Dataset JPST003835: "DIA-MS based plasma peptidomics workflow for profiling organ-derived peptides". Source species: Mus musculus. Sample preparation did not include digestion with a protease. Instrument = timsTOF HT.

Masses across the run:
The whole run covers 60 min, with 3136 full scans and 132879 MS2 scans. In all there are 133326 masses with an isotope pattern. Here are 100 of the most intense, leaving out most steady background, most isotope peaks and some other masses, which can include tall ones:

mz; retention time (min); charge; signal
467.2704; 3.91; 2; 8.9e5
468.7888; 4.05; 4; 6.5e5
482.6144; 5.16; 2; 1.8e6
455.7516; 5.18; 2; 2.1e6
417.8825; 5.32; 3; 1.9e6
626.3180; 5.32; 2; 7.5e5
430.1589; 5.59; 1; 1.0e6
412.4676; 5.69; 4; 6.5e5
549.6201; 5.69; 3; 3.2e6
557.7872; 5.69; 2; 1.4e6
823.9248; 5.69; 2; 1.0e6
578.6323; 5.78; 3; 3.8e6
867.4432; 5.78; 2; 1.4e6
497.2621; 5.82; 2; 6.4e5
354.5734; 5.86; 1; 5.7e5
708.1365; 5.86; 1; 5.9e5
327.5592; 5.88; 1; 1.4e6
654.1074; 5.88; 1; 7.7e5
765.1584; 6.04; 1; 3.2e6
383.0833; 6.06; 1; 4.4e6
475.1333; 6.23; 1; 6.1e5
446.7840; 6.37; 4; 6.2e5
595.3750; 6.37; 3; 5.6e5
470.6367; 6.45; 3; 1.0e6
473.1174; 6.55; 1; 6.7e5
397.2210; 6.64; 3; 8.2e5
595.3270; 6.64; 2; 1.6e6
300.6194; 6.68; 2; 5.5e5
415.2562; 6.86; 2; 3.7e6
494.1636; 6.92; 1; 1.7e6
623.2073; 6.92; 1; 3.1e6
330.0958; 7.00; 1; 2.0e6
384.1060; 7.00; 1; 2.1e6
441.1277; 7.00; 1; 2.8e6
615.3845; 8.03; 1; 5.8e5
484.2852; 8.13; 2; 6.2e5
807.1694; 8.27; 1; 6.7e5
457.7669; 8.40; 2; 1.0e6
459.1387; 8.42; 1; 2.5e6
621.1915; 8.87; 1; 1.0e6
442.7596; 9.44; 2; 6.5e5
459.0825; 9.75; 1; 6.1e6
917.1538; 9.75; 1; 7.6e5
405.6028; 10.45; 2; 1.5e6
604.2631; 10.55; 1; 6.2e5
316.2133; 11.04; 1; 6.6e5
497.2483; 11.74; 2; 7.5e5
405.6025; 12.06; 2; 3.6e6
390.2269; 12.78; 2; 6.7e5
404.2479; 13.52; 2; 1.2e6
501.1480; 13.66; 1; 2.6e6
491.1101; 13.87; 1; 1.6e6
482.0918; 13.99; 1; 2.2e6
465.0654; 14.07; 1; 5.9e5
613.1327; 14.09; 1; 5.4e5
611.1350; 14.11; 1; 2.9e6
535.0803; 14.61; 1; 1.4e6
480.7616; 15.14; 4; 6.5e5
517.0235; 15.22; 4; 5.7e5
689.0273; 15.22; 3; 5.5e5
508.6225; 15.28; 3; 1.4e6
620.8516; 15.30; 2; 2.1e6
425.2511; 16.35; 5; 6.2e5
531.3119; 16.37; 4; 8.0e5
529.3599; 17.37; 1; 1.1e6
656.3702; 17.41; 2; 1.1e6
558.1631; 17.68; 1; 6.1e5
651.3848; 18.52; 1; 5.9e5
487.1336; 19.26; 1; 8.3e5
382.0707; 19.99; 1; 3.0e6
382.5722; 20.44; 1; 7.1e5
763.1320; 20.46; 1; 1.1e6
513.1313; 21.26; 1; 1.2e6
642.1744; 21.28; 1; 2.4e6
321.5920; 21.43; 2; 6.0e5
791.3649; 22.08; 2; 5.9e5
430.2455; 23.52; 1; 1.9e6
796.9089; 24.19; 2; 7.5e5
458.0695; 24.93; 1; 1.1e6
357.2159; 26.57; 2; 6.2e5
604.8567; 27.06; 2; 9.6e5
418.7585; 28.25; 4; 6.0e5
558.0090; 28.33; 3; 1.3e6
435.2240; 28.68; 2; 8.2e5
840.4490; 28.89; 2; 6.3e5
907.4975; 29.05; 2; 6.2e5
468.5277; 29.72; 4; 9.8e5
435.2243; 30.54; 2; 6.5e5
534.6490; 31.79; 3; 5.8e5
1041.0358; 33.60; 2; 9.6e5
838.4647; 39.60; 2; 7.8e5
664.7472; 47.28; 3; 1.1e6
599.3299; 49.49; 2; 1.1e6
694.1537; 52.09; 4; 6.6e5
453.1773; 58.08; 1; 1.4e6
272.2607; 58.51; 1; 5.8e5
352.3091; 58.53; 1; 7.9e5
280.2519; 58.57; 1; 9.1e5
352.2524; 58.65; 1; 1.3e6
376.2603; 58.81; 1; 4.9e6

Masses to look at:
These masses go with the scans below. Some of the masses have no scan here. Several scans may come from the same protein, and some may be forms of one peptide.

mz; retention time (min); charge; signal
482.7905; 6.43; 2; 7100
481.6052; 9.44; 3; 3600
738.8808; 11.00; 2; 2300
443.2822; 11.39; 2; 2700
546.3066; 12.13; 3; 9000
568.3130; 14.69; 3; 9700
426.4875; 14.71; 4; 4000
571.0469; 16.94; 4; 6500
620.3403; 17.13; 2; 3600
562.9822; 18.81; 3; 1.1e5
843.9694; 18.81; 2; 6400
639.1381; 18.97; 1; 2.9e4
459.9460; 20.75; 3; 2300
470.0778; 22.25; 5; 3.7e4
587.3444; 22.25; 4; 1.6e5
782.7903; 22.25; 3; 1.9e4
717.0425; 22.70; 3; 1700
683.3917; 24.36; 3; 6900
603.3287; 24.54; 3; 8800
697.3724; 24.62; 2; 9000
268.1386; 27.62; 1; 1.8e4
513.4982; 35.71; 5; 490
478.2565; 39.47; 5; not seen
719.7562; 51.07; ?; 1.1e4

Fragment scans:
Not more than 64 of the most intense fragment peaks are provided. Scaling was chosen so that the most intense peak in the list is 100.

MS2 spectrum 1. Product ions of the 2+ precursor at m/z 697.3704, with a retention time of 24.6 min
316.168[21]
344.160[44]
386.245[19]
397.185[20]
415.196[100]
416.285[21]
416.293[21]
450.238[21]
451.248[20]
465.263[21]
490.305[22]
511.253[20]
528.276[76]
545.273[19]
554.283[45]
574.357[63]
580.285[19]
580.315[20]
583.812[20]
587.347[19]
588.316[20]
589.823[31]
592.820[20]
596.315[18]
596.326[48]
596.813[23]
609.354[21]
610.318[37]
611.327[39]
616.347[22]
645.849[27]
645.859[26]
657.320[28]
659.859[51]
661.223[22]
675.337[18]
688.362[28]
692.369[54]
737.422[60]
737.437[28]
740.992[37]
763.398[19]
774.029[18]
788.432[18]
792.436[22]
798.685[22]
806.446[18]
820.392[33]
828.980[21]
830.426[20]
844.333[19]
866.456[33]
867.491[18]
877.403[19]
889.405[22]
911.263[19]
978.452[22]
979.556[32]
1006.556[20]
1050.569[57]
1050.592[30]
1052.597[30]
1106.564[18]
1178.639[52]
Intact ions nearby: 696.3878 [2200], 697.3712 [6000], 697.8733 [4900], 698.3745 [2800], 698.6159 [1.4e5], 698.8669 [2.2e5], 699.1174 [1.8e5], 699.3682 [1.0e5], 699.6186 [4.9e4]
Ranked matches:
1) SQQALEYGTKLVG 0.99
Source protein: Succinate--CoA ligase [ADP/GDP-forming] subunit alpha, mitochondrial (Suclg1, Q9WUM5)
Assignments:
416.285  y4
574.357  y6
737.422  y7
866.456  y8
979.556  y9
1050.592  y10
1178.639  y11
589.823  y11(2+)
344.160  b3
415.196  b4
528.276  b5
657.320  b6
820.392  b7
877.403  b8
978.452  b9
1106.564  b10
610.318  b11(2+)
659.859  b12(2+)
397.185  b4-H2O
511.253  b5-NH3
545.273  b10-NH3(2+)
316.168  a3
688.362  parent-H2O(2+)
450.238  internal YGTK

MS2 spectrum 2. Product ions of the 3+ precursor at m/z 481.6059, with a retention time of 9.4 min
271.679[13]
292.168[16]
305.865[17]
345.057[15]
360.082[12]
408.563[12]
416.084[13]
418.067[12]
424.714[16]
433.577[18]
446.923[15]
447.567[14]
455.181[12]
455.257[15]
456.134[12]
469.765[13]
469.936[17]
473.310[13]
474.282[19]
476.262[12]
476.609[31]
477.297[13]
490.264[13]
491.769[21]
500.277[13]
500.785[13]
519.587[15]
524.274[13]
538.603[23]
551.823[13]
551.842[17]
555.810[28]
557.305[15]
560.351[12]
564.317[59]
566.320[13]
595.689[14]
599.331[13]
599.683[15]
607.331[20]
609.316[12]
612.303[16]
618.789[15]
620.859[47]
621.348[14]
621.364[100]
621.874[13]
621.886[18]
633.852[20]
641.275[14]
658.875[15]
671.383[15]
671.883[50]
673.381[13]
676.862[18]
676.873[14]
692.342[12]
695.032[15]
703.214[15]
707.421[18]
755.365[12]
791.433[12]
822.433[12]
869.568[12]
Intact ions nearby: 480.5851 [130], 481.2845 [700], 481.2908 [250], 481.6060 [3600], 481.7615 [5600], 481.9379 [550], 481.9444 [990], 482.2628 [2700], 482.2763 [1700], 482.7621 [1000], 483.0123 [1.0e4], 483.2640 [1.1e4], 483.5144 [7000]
Ranked matches:
1) TTIYKEFEKRK 0.99
Source protein: Succinate--CoA ligase [ADP/GDP-forming] subunit alpha, mitochondrial (Suclg1, Q9WUM5)
Assignments:
560.351  y4
707.421  y5
564.317  y8(2+)
620.859  y9(2+)
671.383  y10(2+)
271.679  y4-H2O(2+)

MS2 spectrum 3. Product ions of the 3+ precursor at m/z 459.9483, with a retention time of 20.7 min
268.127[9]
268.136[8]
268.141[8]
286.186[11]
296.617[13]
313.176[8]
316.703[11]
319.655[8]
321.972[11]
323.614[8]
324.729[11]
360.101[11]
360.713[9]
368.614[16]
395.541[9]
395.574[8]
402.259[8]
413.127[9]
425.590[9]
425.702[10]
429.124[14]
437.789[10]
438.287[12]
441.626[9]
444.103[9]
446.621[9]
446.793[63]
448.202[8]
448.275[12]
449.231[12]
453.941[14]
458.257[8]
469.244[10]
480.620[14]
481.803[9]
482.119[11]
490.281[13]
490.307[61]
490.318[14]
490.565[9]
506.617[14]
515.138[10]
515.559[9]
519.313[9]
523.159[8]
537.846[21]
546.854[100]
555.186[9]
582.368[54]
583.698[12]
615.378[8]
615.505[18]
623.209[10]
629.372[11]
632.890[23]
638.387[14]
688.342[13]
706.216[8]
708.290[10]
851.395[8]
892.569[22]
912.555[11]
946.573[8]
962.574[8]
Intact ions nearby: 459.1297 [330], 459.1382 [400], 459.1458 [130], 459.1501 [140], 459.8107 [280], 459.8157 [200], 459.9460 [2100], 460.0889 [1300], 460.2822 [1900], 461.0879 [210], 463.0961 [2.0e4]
Ranked matches:
1) [+42.0106]-ATALSPPRGPKLK 0.90
Source protein: Signal-transducing adaptor protein 2 (Stap2, Q8R0L1)
Assignments:
892.569  y8
446.793  y8(2+)
490.307  y9(2+)
546.854  y10(2+)
582.368  y11(2+)
632.890  y12(2+)
962.574  y9-NH3
537.846  y10-H2O(2+)
268.127  b3-H2O
453.941  parent-H2O(3+)

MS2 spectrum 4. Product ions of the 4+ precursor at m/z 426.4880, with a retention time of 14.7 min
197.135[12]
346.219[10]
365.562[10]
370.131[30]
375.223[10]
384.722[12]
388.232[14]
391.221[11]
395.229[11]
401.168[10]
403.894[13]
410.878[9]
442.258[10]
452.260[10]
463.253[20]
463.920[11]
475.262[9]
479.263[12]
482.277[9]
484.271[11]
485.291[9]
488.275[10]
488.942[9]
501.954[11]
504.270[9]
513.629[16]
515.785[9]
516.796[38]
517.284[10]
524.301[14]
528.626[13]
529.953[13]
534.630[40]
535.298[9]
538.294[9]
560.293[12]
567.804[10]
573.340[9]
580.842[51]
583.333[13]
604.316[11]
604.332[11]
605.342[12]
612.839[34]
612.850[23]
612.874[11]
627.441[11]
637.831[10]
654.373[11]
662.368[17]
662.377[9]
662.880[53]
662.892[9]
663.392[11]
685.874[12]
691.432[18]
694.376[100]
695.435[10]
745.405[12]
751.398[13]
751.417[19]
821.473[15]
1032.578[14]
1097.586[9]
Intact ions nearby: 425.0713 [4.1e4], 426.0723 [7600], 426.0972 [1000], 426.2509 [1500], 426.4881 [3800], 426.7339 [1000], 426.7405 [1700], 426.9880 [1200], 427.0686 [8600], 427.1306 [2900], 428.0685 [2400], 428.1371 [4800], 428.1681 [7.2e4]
Ranked matches:
1) TTIYKEFEKRKM[+15.9949]L 0.90
Source protein: Succinate--CoA ligase [ADP/GDP-forming] subunit alpha, mitochondrial (Suclg1, Q9WUM5)
Assignments:
691.432  y5
346.219  y5(2+)
484.271  y7(2+)
612.839  y9(2+)
694.376  y10(2+)
463.253  y10(3+)
534.630  y12(3+)
580.842  y9-CH4SO(2+)
604.332  y9-NH3(2+)
662.377  y10-CH4SO(2+)

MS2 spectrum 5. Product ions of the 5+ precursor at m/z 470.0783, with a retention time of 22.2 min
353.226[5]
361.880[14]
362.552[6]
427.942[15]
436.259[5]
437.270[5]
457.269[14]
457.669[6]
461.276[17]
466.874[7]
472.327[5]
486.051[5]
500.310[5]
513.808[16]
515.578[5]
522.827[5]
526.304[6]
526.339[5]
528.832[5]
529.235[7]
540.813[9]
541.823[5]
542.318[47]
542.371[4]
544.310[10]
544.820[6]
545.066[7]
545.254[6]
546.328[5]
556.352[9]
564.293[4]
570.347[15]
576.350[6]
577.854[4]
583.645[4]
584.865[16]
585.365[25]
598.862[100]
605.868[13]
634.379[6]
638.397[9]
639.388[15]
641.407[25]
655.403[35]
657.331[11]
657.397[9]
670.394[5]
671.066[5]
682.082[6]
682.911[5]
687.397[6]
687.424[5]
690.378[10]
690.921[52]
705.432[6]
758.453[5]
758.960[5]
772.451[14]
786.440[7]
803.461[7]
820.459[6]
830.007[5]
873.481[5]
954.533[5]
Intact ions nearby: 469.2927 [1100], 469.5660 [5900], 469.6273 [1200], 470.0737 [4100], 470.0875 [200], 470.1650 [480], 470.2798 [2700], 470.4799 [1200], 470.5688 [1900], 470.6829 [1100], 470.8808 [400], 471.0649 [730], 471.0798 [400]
Ranked matches:
1) GIKKKGERADLIAYLKKATNE 0.90
Source protein: Cytochrome c, somatic (Cycs, P62897)
Assignments:
690.378  y6
803.461  y7
542.318  b10(2+)
361.880  b10(3+)
598.862  b11(2+)
655.403  b12(2+)
437.270  b12(3+)
690.921  b13(2+)
772.451  b14(2+)
638.397  b17(3+)
545.254  y5-NH3
786.440  y7-NH3
461.276  internal LIAY

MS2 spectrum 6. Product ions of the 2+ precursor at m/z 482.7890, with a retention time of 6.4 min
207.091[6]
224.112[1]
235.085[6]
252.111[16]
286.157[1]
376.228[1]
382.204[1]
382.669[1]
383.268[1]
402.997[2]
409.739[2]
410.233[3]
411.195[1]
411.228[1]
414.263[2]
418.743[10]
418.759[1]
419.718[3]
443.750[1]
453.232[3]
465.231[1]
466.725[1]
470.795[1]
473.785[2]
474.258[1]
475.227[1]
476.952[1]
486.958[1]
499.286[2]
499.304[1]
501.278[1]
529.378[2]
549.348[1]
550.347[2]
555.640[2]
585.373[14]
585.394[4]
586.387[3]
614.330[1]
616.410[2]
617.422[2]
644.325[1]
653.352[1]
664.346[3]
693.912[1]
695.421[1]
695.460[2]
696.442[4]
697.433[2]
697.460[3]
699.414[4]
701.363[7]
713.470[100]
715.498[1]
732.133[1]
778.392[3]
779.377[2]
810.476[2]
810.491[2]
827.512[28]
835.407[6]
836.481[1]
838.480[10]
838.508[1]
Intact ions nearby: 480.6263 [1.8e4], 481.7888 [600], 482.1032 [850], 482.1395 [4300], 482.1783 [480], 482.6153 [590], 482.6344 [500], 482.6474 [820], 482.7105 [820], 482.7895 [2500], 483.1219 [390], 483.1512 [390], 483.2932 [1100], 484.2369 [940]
Ranked matches:
1) HNPSLLRK 0.99
Source protein: Guanylate-binding protein 9 (Gbp9, Q8BTS3)
Assignments:
529.378  y4
616.410  y5
713.470  y6
827.512  y7
414.263  y7(2+)
252.111  b2
409.739  b7(2+)
695.460  y6-H2O
696.442  y6-NH3
810.476  y7-NH3
235.085  b2-NH3
224.112  a2
473.785  parent-H2O(2+)

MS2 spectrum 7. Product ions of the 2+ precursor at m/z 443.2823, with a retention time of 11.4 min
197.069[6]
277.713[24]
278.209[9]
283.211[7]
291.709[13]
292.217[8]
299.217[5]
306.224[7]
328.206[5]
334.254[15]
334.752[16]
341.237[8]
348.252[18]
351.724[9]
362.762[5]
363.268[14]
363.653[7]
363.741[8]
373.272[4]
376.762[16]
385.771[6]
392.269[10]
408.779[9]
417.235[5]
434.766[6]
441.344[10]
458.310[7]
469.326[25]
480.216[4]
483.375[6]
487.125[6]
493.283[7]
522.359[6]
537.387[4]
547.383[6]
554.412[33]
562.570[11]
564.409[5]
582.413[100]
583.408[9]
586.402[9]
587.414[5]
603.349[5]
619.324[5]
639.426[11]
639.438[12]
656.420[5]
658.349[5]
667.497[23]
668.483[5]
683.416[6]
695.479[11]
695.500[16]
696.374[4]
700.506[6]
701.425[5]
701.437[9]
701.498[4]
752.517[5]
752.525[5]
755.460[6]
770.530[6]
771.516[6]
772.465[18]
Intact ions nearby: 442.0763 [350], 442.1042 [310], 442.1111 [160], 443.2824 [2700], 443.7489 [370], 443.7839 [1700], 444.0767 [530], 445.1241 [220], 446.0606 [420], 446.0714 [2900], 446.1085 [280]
Ranked matches:
1) LARKLIGD 0.99
Source protein: GTP-binding nuclear protein Ran (Ran, P62827) (or a close relative)
Assignments:
417.235  y4
701.425  y6
772.465  y7
469.326  b4
582.413  b5
291.709  b5(2+)
695.500  b6
348.252  b6(2+)
752.517  b7
376.762  b7(2+)
683.416  y6-H2O
554.412  a5
667.497  a6
434.766  parent-NH3(2+)

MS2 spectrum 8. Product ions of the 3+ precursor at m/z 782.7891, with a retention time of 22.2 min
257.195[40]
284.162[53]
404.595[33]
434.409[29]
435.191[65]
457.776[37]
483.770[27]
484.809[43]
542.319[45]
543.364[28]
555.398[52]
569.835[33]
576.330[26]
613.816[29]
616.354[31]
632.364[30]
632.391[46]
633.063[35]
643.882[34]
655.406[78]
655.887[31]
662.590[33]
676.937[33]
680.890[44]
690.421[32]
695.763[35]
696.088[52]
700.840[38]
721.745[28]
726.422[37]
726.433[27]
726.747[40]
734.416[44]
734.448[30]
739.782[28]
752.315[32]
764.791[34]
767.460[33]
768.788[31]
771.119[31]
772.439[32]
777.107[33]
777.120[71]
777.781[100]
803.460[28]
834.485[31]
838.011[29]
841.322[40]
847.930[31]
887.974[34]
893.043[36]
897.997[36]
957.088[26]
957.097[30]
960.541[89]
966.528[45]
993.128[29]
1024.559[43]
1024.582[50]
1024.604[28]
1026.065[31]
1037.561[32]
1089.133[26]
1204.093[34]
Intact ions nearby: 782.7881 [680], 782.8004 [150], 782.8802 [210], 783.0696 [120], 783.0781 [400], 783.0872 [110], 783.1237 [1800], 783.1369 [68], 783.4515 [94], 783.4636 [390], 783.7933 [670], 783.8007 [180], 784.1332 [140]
The same neutral mass as scan 5, in a different charge state and at about the same time. The peaks in common include that scan's b10(2+), b12(2+), b14(2+) and y7.
Ranked matches:
1) GIKKKGERADLIAYLKKATNE 0.99
Source protein: Cytochrome c, somatic (Cycs, P62897)
Assignments:
803.460  y7
966.528  y8
483.770  y8(2+)
1037.561  y9
632.364  y11(2+)
960.541  y17(2+)
1024.582  y18(2+)
555.398  b5
484.809  b9(2+)
542.319  b10(2+)
655.406  b12(2+)
772.439  b14(2+)
893.043  b16(2+)
957.088  b17(2+)
680.890  y12-H2O(2+)
887.974  y16-NH3(2+)
777.107  parent-NH3(3+)

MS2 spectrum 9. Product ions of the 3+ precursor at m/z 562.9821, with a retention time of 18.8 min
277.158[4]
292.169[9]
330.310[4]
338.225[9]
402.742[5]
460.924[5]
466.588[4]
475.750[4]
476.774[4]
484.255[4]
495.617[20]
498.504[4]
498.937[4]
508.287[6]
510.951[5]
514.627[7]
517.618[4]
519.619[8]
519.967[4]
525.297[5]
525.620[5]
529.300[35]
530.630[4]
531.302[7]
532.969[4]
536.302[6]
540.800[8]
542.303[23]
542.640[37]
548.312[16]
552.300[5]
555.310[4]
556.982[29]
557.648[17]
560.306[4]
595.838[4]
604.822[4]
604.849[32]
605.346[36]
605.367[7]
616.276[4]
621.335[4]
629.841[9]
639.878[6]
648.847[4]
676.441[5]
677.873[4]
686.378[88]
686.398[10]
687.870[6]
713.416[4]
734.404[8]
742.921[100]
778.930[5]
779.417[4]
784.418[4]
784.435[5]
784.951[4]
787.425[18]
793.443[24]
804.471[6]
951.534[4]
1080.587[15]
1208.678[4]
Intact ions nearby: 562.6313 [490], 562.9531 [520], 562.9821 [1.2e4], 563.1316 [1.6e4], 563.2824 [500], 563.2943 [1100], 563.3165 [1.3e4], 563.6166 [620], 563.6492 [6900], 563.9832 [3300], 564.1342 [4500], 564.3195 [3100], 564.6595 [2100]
Relative to scan 4, this peptide measures about 16.00 Da lighter. Moved by the same mass, divided by the ion's charge: scan 4's y5(2+) to 338.225, y9(2+) to 604.849, y10(2+) to 686.378, y12(3+) to 529.300.
Ranked matches:
1) TTIYKEFEKRKML 0.99
Source protein: Succinate--CoA ligase [ADP/GDP-forming] subunit alpha, mitochondrial (Suclg1, Q9WUM5)
Assignments:
338.225  y5(2+)
804.471  y6
402.742  y6(2+)
951.534  y7
1080.587  y8
540.800  y8(2+)
1208.678  y9
604.849  y9(2+)
686.378  y10(2+)
742.921  y11(2+)
495.617  y11(3+)
793.443  y12(2+)
529.300  y12(3+)
648.847  b10(2+)
595.838  y9-H2O(2+)
677.873  y10-NH3(2+)
734.404  y11-NH3(2+)
784.435  y12-H2O(2+)
556.982  parent-H2O(3+)
605.346  y9(2+) iso1

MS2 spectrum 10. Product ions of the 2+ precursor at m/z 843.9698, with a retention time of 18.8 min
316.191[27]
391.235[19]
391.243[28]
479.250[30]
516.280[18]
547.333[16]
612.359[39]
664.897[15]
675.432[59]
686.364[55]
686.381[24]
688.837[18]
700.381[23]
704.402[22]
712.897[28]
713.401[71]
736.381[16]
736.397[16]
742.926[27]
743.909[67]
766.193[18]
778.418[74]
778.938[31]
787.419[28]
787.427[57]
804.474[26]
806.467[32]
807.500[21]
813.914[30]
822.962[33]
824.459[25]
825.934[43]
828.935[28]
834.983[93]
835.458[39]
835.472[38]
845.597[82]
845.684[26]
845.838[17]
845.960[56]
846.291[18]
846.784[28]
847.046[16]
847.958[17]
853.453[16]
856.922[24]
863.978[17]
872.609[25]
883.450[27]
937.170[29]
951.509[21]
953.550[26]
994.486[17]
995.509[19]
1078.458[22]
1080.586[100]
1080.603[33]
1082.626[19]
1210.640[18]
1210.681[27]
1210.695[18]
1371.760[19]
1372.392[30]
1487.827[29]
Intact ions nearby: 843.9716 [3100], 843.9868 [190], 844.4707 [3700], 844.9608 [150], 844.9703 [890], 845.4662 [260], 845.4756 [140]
The same neutral mass as scan 9, in a different charge state and at about the same time. Recurring here: that scan's y6, y8, y10(2+) and y11(2+).
Ranked matches:
1) TTIYKEFEKRKML 0.99
Source protein: Succinate--CoA ligase [ADP/GDP-forming] subunit alpha, mitochondrial (Suclg1, Q9WUM5)
Assignments:
391.235  y3
547.333  y4
675.432  y5
804.474  y6
1080.586  y8
1371.760  y10
686.381  y10(2+)
742.926  y11(2+)
316.191  b3
479.250  b4
736.381  b6
883.450  b7
712.897  b11(2+)
778.418  b12(2+)
994.486  b8-H2O
835.458  parent-NH3(2+)

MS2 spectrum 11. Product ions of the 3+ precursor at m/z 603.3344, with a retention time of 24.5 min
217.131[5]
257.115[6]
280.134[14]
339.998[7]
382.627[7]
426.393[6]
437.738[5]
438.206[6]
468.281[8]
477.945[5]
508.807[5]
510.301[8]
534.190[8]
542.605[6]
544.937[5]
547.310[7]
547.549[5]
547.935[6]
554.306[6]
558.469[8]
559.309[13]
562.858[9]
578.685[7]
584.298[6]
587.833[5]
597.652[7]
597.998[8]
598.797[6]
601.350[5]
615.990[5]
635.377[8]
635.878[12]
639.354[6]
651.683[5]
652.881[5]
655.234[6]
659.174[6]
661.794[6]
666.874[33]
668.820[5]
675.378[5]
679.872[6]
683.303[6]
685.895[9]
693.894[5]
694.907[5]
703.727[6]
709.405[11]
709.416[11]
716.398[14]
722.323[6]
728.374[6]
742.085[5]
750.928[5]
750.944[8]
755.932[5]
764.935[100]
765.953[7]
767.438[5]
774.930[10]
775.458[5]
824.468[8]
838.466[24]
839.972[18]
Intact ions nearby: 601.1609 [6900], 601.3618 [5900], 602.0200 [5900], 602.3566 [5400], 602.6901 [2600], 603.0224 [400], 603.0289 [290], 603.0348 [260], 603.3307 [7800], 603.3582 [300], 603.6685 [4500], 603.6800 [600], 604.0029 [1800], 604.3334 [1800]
Ranked matches:
1) GTTPGKGGQKHLGLPVFN 0.60
Source protein: Succinate--CoA ligase [ADP/GDP-forming] subunit alpha, mitochondrial (Suclg1, Q9WUM5), if the peptide is right
Assignments:
280.134  y2
774.930  y15(2+)
666.874  b14(2+)
764.935  b16(2+)
838.466  b17(2+)
755.932  b16-H2O(2+)
597.652  parent-NH3(3+)

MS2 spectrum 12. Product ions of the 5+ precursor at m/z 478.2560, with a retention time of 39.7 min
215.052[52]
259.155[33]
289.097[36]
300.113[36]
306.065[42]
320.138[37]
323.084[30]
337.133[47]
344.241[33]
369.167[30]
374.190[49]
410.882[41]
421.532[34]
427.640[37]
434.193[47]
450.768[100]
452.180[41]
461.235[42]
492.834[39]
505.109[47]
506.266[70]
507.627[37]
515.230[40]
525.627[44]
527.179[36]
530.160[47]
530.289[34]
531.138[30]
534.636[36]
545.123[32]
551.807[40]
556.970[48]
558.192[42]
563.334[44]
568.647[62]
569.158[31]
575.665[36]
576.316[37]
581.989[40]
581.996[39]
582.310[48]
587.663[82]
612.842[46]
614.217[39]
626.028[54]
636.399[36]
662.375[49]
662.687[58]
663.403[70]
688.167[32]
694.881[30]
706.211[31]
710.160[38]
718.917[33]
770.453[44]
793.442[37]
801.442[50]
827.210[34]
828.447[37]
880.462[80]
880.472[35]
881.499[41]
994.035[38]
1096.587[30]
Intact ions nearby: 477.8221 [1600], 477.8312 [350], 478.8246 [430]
Ranked matches:
1) MSPAQLGTTIYKEFEKRKM[+15.9949]L 0.90
Source protein: Succinate--CoA ligase [ADP/GDP-forming] subunit alpha, mitochondrial (Suclg1, Q9WUM5)
Assignments:
563.334  y4
1096.587  y8
612.842  y9(2+)
801.442  y12(2+)
534.636  y12(3+)
880.472  y14(2+)
515.230  b5

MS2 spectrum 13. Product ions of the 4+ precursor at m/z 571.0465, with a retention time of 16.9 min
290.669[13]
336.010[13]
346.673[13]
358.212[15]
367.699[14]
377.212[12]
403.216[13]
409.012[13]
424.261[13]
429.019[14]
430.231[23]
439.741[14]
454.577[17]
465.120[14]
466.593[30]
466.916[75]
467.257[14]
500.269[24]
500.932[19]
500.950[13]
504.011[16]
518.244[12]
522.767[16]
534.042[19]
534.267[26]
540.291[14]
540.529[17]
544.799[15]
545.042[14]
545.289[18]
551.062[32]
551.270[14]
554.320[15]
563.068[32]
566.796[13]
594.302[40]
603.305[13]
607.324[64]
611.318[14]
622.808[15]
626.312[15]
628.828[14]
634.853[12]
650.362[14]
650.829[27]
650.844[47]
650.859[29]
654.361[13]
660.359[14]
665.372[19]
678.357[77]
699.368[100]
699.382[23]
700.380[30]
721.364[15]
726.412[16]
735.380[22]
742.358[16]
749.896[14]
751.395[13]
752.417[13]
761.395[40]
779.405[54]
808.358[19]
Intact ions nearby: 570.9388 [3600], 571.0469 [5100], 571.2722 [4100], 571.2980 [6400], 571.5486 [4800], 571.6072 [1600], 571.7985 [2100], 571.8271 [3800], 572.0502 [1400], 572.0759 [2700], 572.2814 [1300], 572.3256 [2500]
Ranked matches: not identified

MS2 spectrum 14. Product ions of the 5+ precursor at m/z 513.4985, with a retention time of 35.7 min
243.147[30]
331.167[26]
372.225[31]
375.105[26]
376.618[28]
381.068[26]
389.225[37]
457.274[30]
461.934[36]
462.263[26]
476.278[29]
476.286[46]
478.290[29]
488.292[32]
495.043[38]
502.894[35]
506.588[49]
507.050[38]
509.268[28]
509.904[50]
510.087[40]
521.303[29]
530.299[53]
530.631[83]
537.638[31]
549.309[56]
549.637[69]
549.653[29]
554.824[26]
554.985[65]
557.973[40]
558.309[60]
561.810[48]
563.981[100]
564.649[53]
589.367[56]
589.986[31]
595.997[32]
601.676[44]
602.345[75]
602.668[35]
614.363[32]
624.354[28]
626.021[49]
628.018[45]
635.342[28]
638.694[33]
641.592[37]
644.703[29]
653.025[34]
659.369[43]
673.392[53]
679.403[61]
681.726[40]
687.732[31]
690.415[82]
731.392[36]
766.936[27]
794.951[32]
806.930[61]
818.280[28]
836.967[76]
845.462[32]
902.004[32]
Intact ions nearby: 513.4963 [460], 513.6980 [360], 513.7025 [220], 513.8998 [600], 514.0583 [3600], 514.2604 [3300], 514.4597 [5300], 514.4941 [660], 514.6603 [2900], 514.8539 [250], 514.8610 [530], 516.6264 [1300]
Ranked matches:
1) RILDRERFAQVFGTLATLKNSK 0.90
Source protein: Transmembrane protein 186 (Tmem186, Q9CR76)
Assignments:
476.286  y4
589.367  y5
690.415  y6
488.292  y9(2+)
462.263  b11(3+)
794.951  b13(2+)
530.299  b13(3+)
845.462  b14(2+)
563.981  b14(3+)
902.004  b15(2+)
601.676  b15(3+)
331.167  y3-NH3
673.392  y6-NH3
372.225  y7-H2O(2+)
510.087  parent-NH3(5+)
457.274  internal TLKN
530.631  b13(3+) iso1

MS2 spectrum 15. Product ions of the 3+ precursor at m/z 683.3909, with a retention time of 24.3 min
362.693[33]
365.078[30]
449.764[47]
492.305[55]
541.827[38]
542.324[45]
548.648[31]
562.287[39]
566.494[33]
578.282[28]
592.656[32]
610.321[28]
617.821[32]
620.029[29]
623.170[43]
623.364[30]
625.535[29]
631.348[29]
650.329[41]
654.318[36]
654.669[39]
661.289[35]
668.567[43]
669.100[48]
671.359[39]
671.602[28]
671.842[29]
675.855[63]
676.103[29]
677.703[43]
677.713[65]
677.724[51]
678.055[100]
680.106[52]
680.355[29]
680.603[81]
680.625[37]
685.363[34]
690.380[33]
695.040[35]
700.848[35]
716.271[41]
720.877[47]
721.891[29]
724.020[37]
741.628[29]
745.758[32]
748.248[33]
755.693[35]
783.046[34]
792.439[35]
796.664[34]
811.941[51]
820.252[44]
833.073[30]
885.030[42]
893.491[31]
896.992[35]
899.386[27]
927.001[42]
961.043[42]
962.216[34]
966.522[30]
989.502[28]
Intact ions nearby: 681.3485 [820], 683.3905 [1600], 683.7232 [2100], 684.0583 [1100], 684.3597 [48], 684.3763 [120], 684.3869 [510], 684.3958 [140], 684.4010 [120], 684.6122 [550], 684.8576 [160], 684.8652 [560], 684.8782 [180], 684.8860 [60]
Against scan 5, this peptide measures about 298.20 Da lighter. Shared peaks include scan 5's y6. Moved by the same mass, divided by the ion's charge: that scan's b11(2+) to 449.764 (b8(2+) here), b13(2+) to 541.827 (b10(2+) here).
Ranked matches:
1) KKGERADLIAYLKKATNE 0.60
Source protein: Cytochrome c, somatic (Cycs, P62897), if the peptide is right
Assignments:
562.287  y5
690.380  y6
966.522  y8
449.764  b8(2+)
541.827  b10(2+)
623.364  y11-H2O(2+)
885.030  b16-H2O(2+)
677.713  parent-NH3(3+)
542.324  b10(2+) iso1

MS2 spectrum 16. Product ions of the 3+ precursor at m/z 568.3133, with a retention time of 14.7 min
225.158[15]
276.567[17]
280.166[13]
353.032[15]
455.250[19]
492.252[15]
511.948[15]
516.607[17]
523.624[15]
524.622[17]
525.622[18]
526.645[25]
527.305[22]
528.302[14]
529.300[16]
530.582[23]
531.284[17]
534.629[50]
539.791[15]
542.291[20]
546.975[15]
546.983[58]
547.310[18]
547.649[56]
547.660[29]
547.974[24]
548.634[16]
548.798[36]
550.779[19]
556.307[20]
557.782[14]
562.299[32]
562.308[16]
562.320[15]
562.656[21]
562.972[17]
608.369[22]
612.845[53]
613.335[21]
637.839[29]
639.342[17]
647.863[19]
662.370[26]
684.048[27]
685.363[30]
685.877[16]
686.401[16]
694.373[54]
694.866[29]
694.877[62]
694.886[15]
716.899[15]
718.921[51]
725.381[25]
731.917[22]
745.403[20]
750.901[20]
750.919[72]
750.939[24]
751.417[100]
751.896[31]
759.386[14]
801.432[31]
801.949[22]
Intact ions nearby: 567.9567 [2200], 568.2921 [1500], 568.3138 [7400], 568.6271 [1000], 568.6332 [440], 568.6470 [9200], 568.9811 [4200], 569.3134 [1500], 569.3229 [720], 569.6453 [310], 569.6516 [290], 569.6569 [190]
Same neutral mass as scan 4, in a different charge state and at about the same time. Recurring here: that scan's y9(2+), y10(2+) and y12(3+).
Ranked matches:
1) TTIYKEFEKRKM[+15.9949]L 0.90
Source protein: Succinate--CoA ligase [ADP/GDP-forming] subunit alpha, mitochondrial (Suclg1, Q9WUM5)
Assignments:
548.798  y8(2+)
612.845  y9(2+)
694.373  y10(2+)
750.919  y11(2+)
801.432  y12(2+)
534.629  y12(3+)
539.791  y8-H2O(2+)
685.363  y10-H2O(2+)
718.921  y11-CH4SO(2+)
546.983  parent-CH4SO(3+)
562.308  parent-H2O(3+)
694.877  y10(2+) iso1
751.417  y11(2+) iso1

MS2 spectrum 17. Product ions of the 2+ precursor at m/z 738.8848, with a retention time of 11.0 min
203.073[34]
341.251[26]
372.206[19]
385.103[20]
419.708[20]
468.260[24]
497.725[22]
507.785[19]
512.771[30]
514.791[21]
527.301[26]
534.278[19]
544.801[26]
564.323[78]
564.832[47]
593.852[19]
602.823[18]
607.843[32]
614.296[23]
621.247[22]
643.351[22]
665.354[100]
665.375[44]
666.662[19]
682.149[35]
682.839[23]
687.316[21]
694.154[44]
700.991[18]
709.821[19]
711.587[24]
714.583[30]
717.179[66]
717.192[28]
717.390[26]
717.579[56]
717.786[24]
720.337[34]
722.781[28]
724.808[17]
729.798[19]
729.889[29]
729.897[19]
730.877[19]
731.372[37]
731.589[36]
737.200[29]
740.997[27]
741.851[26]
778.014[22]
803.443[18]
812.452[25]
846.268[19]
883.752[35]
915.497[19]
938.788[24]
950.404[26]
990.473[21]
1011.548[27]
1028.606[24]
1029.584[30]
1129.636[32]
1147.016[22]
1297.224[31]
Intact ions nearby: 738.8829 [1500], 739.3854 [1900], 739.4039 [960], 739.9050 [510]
Ranked matches:
1) LKVVSRDETVSDE 0.99
Source protein: Cytochrome P450 3A13 (Cyp3a13, Q64464)
Assignments:
950.404  y8
341.251  b3
514.791  b9(2+)
564.323  b10(2+)
607.843  b11(2+)
665.354  b12(2+)
1011.548  b9-NH3

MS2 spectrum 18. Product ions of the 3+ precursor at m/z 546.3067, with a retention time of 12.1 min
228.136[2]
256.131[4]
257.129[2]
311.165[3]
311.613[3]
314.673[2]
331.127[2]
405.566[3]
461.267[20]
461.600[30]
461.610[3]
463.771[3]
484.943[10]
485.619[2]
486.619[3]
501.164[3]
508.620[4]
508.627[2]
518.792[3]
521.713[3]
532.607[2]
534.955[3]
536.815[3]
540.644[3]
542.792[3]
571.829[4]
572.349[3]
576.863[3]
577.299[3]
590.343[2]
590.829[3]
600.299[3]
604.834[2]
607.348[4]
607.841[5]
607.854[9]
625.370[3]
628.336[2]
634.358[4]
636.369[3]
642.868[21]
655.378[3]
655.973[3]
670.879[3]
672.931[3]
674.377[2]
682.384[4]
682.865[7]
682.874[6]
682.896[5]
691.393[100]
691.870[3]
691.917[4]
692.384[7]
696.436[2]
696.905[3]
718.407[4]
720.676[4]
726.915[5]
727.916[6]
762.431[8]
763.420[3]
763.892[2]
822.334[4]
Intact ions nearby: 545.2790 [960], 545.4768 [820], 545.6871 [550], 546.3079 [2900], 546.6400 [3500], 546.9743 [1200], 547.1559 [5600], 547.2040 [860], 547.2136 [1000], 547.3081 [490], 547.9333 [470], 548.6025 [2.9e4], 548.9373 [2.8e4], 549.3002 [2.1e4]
Ranked matches:
1) [+42.0106]-AAAPAAAGAGASRGRRLA 0.90
Source protein: Short transient receptor potential channel 4-associated protein (Trpc4ap, Q9JLV2)
Assignments:
571.829  y12(2+)
607.348  y13(2+)
642.868  y14(2+)
691.393  y15(2+)
461.267  y15(3+)
726.915  y16(2+)
484.943  y16(3+)
762.431  y17(2+)
508.620  y17(3+)
256.131  b3
463.771  y9-NH3(2+)
634.358  y14-NH3(2+)
682.384  y15-H2O(2+)
682.874  y15-NH3(2+)
718.407  y16-NH3(2+)
228.136  a3
461.600  y15(3+) iso1

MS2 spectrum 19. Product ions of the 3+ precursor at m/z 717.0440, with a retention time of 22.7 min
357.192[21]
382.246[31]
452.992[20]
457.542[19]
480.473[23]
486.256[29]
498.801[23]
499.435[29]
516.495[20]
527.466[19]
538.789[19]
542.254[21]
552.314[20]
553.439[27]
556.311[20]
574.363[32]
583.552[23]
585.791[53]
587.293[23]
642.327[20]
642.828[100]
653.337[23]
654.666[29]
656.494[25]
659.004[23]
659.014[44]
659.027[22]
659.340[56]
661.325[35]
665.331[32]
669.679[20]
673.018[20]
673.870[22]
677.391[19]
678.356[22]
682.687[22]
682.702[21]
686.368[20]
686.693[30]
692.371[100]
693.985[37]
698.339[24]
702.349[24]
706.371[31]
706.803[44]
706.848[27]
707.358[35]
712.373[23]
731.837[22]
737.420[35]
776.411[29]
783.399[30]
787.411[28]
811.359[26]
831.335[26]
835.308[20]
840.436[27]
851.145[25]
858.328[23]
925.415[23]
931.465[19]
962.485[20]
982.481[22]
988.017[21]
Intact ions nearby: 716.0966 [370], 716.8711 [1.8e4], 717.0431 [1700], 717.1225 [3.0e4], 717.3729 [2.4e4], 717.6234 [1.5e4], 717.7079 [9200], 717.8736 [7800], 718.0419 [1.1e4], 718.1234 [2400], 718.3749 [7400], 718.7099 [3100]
Compared with scan 1, this peptide measures about 755.38 Da heavier. Shared peaks include that scan's y6 and y7. Shifted by that mass, divided by the ion's charge: scan 1's b11(2+) to 988.017 (b18(2+) here).
Ranked matches:
1) GKQGTFHSQQALEYGTKLVG 0.90
Source protein: Succinate--CoA ligase [ADP/GDP-forming] subunit alpha, mitochondrial (Suclg1, Q9WUM5)
Assignments:
574.363  y6
737.420  y7
982.481  y18(2+)
585.791  b11(2+)
642.327  b12(2+)
706.848  b13(2+)
931.465  b17(2+)
988.017  b18(2+)
698.339  b13-NH3(2+)

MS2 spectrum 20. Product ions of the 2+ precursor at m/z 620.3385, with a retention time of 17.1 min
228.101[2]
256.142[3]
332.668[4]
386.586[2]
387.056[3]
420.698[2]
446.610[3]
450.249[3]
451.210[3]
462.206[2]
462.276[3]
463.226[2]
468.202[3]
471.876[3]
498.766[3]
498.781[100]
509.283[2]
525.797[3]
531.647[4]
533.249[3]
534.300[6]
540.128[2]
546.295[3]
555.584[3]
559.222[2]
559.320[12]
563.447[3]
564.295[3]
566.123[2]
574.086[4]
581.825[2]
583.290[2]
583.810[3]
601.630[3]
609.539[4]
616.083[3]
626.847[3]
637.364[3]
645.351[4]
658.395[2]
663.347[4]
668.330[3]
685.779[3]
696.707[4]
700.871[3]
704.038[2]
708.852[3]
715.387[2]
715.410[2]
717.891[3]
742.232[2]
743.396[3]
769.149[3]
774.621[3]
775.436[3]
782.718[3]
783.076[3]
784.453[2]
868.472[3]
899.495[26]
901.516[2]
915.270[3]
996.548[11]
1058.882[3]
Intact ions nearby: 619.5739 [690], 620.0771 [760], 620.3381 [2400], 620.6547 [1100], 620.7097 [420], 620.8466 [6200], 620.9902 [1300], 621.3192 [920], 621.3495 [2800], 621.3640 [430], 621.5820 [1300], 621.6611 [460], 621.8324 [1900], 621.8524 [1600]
Ranked matches:
1) TAAPPSGVPSSIR 0.99
Source protein: Diphosphoinositol polyphosphate phosphohydrolase 2 (Nudt4, Q8R2U6)
Assignments:
462.276  y4
559.320  y5
658.395  y6
715.410  y7
899.495  y9
450.249  y9(2+)
996.548  y10
498.781  y10(2+)
534.300  y11(2+)
663.347  b8-H2O

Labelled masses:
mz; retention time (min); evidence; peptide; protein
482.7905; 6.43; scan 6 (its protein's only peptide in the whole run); HNPSLLRK; Gbp9 (rests on one peptide)
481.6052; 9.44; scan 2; TTIYKEFEKRK; Suclg1
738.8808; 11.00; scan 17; LKVVSRDETVSDE; Cyp3a13
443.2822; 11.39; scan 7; LARKLIGD; Ran (or a close relative)
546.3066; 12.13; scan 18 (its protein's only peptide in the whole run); [+42.0106]-AAAPAAAGAGASRGRRLA; Trpc4ap (rests on one peptide)
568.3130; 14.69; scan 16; TTIYKEFEKRKM[+15.9949]L; Suclg1
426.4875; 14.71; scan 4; TTIYKEFEKRKM[+15.9949]L; Suclg1
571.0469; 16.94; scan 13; not assigned; -
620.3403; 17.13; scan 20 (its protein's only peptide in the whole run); TAAPPSGVPSSIR; Nudt4 (rests on one peptide)
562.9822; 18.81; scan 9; TTIYKEFEKRKML; Suclg1
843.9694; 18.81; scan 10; TTIYKEFEKRKML; Suclg1
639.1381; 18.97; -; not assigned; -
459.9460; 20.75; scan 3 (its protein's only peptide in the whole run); [+42.0106]-ATALSPPRGPKLK; Stap2 (rests on one peptide)
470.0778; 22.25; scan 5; GIKKKGERADLIAYLKKATNE; Cycs
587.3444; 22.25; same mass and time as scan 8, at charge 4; GIKKKGERADLIAYLKKATNE; Cycs
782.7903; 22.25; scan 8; GIKKKGERADLIAYLKKATNE; Cycs
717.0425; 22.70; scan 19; GKQGTFHSQQALEYGTKLVG; Suclg1
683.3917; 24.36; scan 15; KKGERADLIAYLKKATNE (uncertain); Cycs, if the peptide is right
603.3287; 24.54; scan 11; GTTPGKGGQKHLGLPVFN (uncertain); Suclg1, if the peptide is right
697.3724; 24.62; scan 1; SQQALEYGTKLVG; Suclg1
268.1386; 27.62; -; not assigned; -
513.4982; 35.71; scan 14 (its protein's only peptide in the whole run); RILDRERFAQVFGTLATLKNSK; Tmem186 (rests on one peptide)
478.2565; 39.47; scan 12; MSPAQLGTTIYKEFEKRKM[+15.9949]L; Suclg1
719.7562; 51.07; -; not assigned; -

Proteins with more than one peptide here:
- Scans 1, 2, 4, 9, 10, 12, 16 and 19: 5 peptides of Succinate--CoA ligase [ADP/GDP-forming] subunit alpha, mitochondrial (Suclg1, Q9WUM5). These scans cover residues 65-84 and 327-346 of its 346 residues. Scan 11 may belong here too.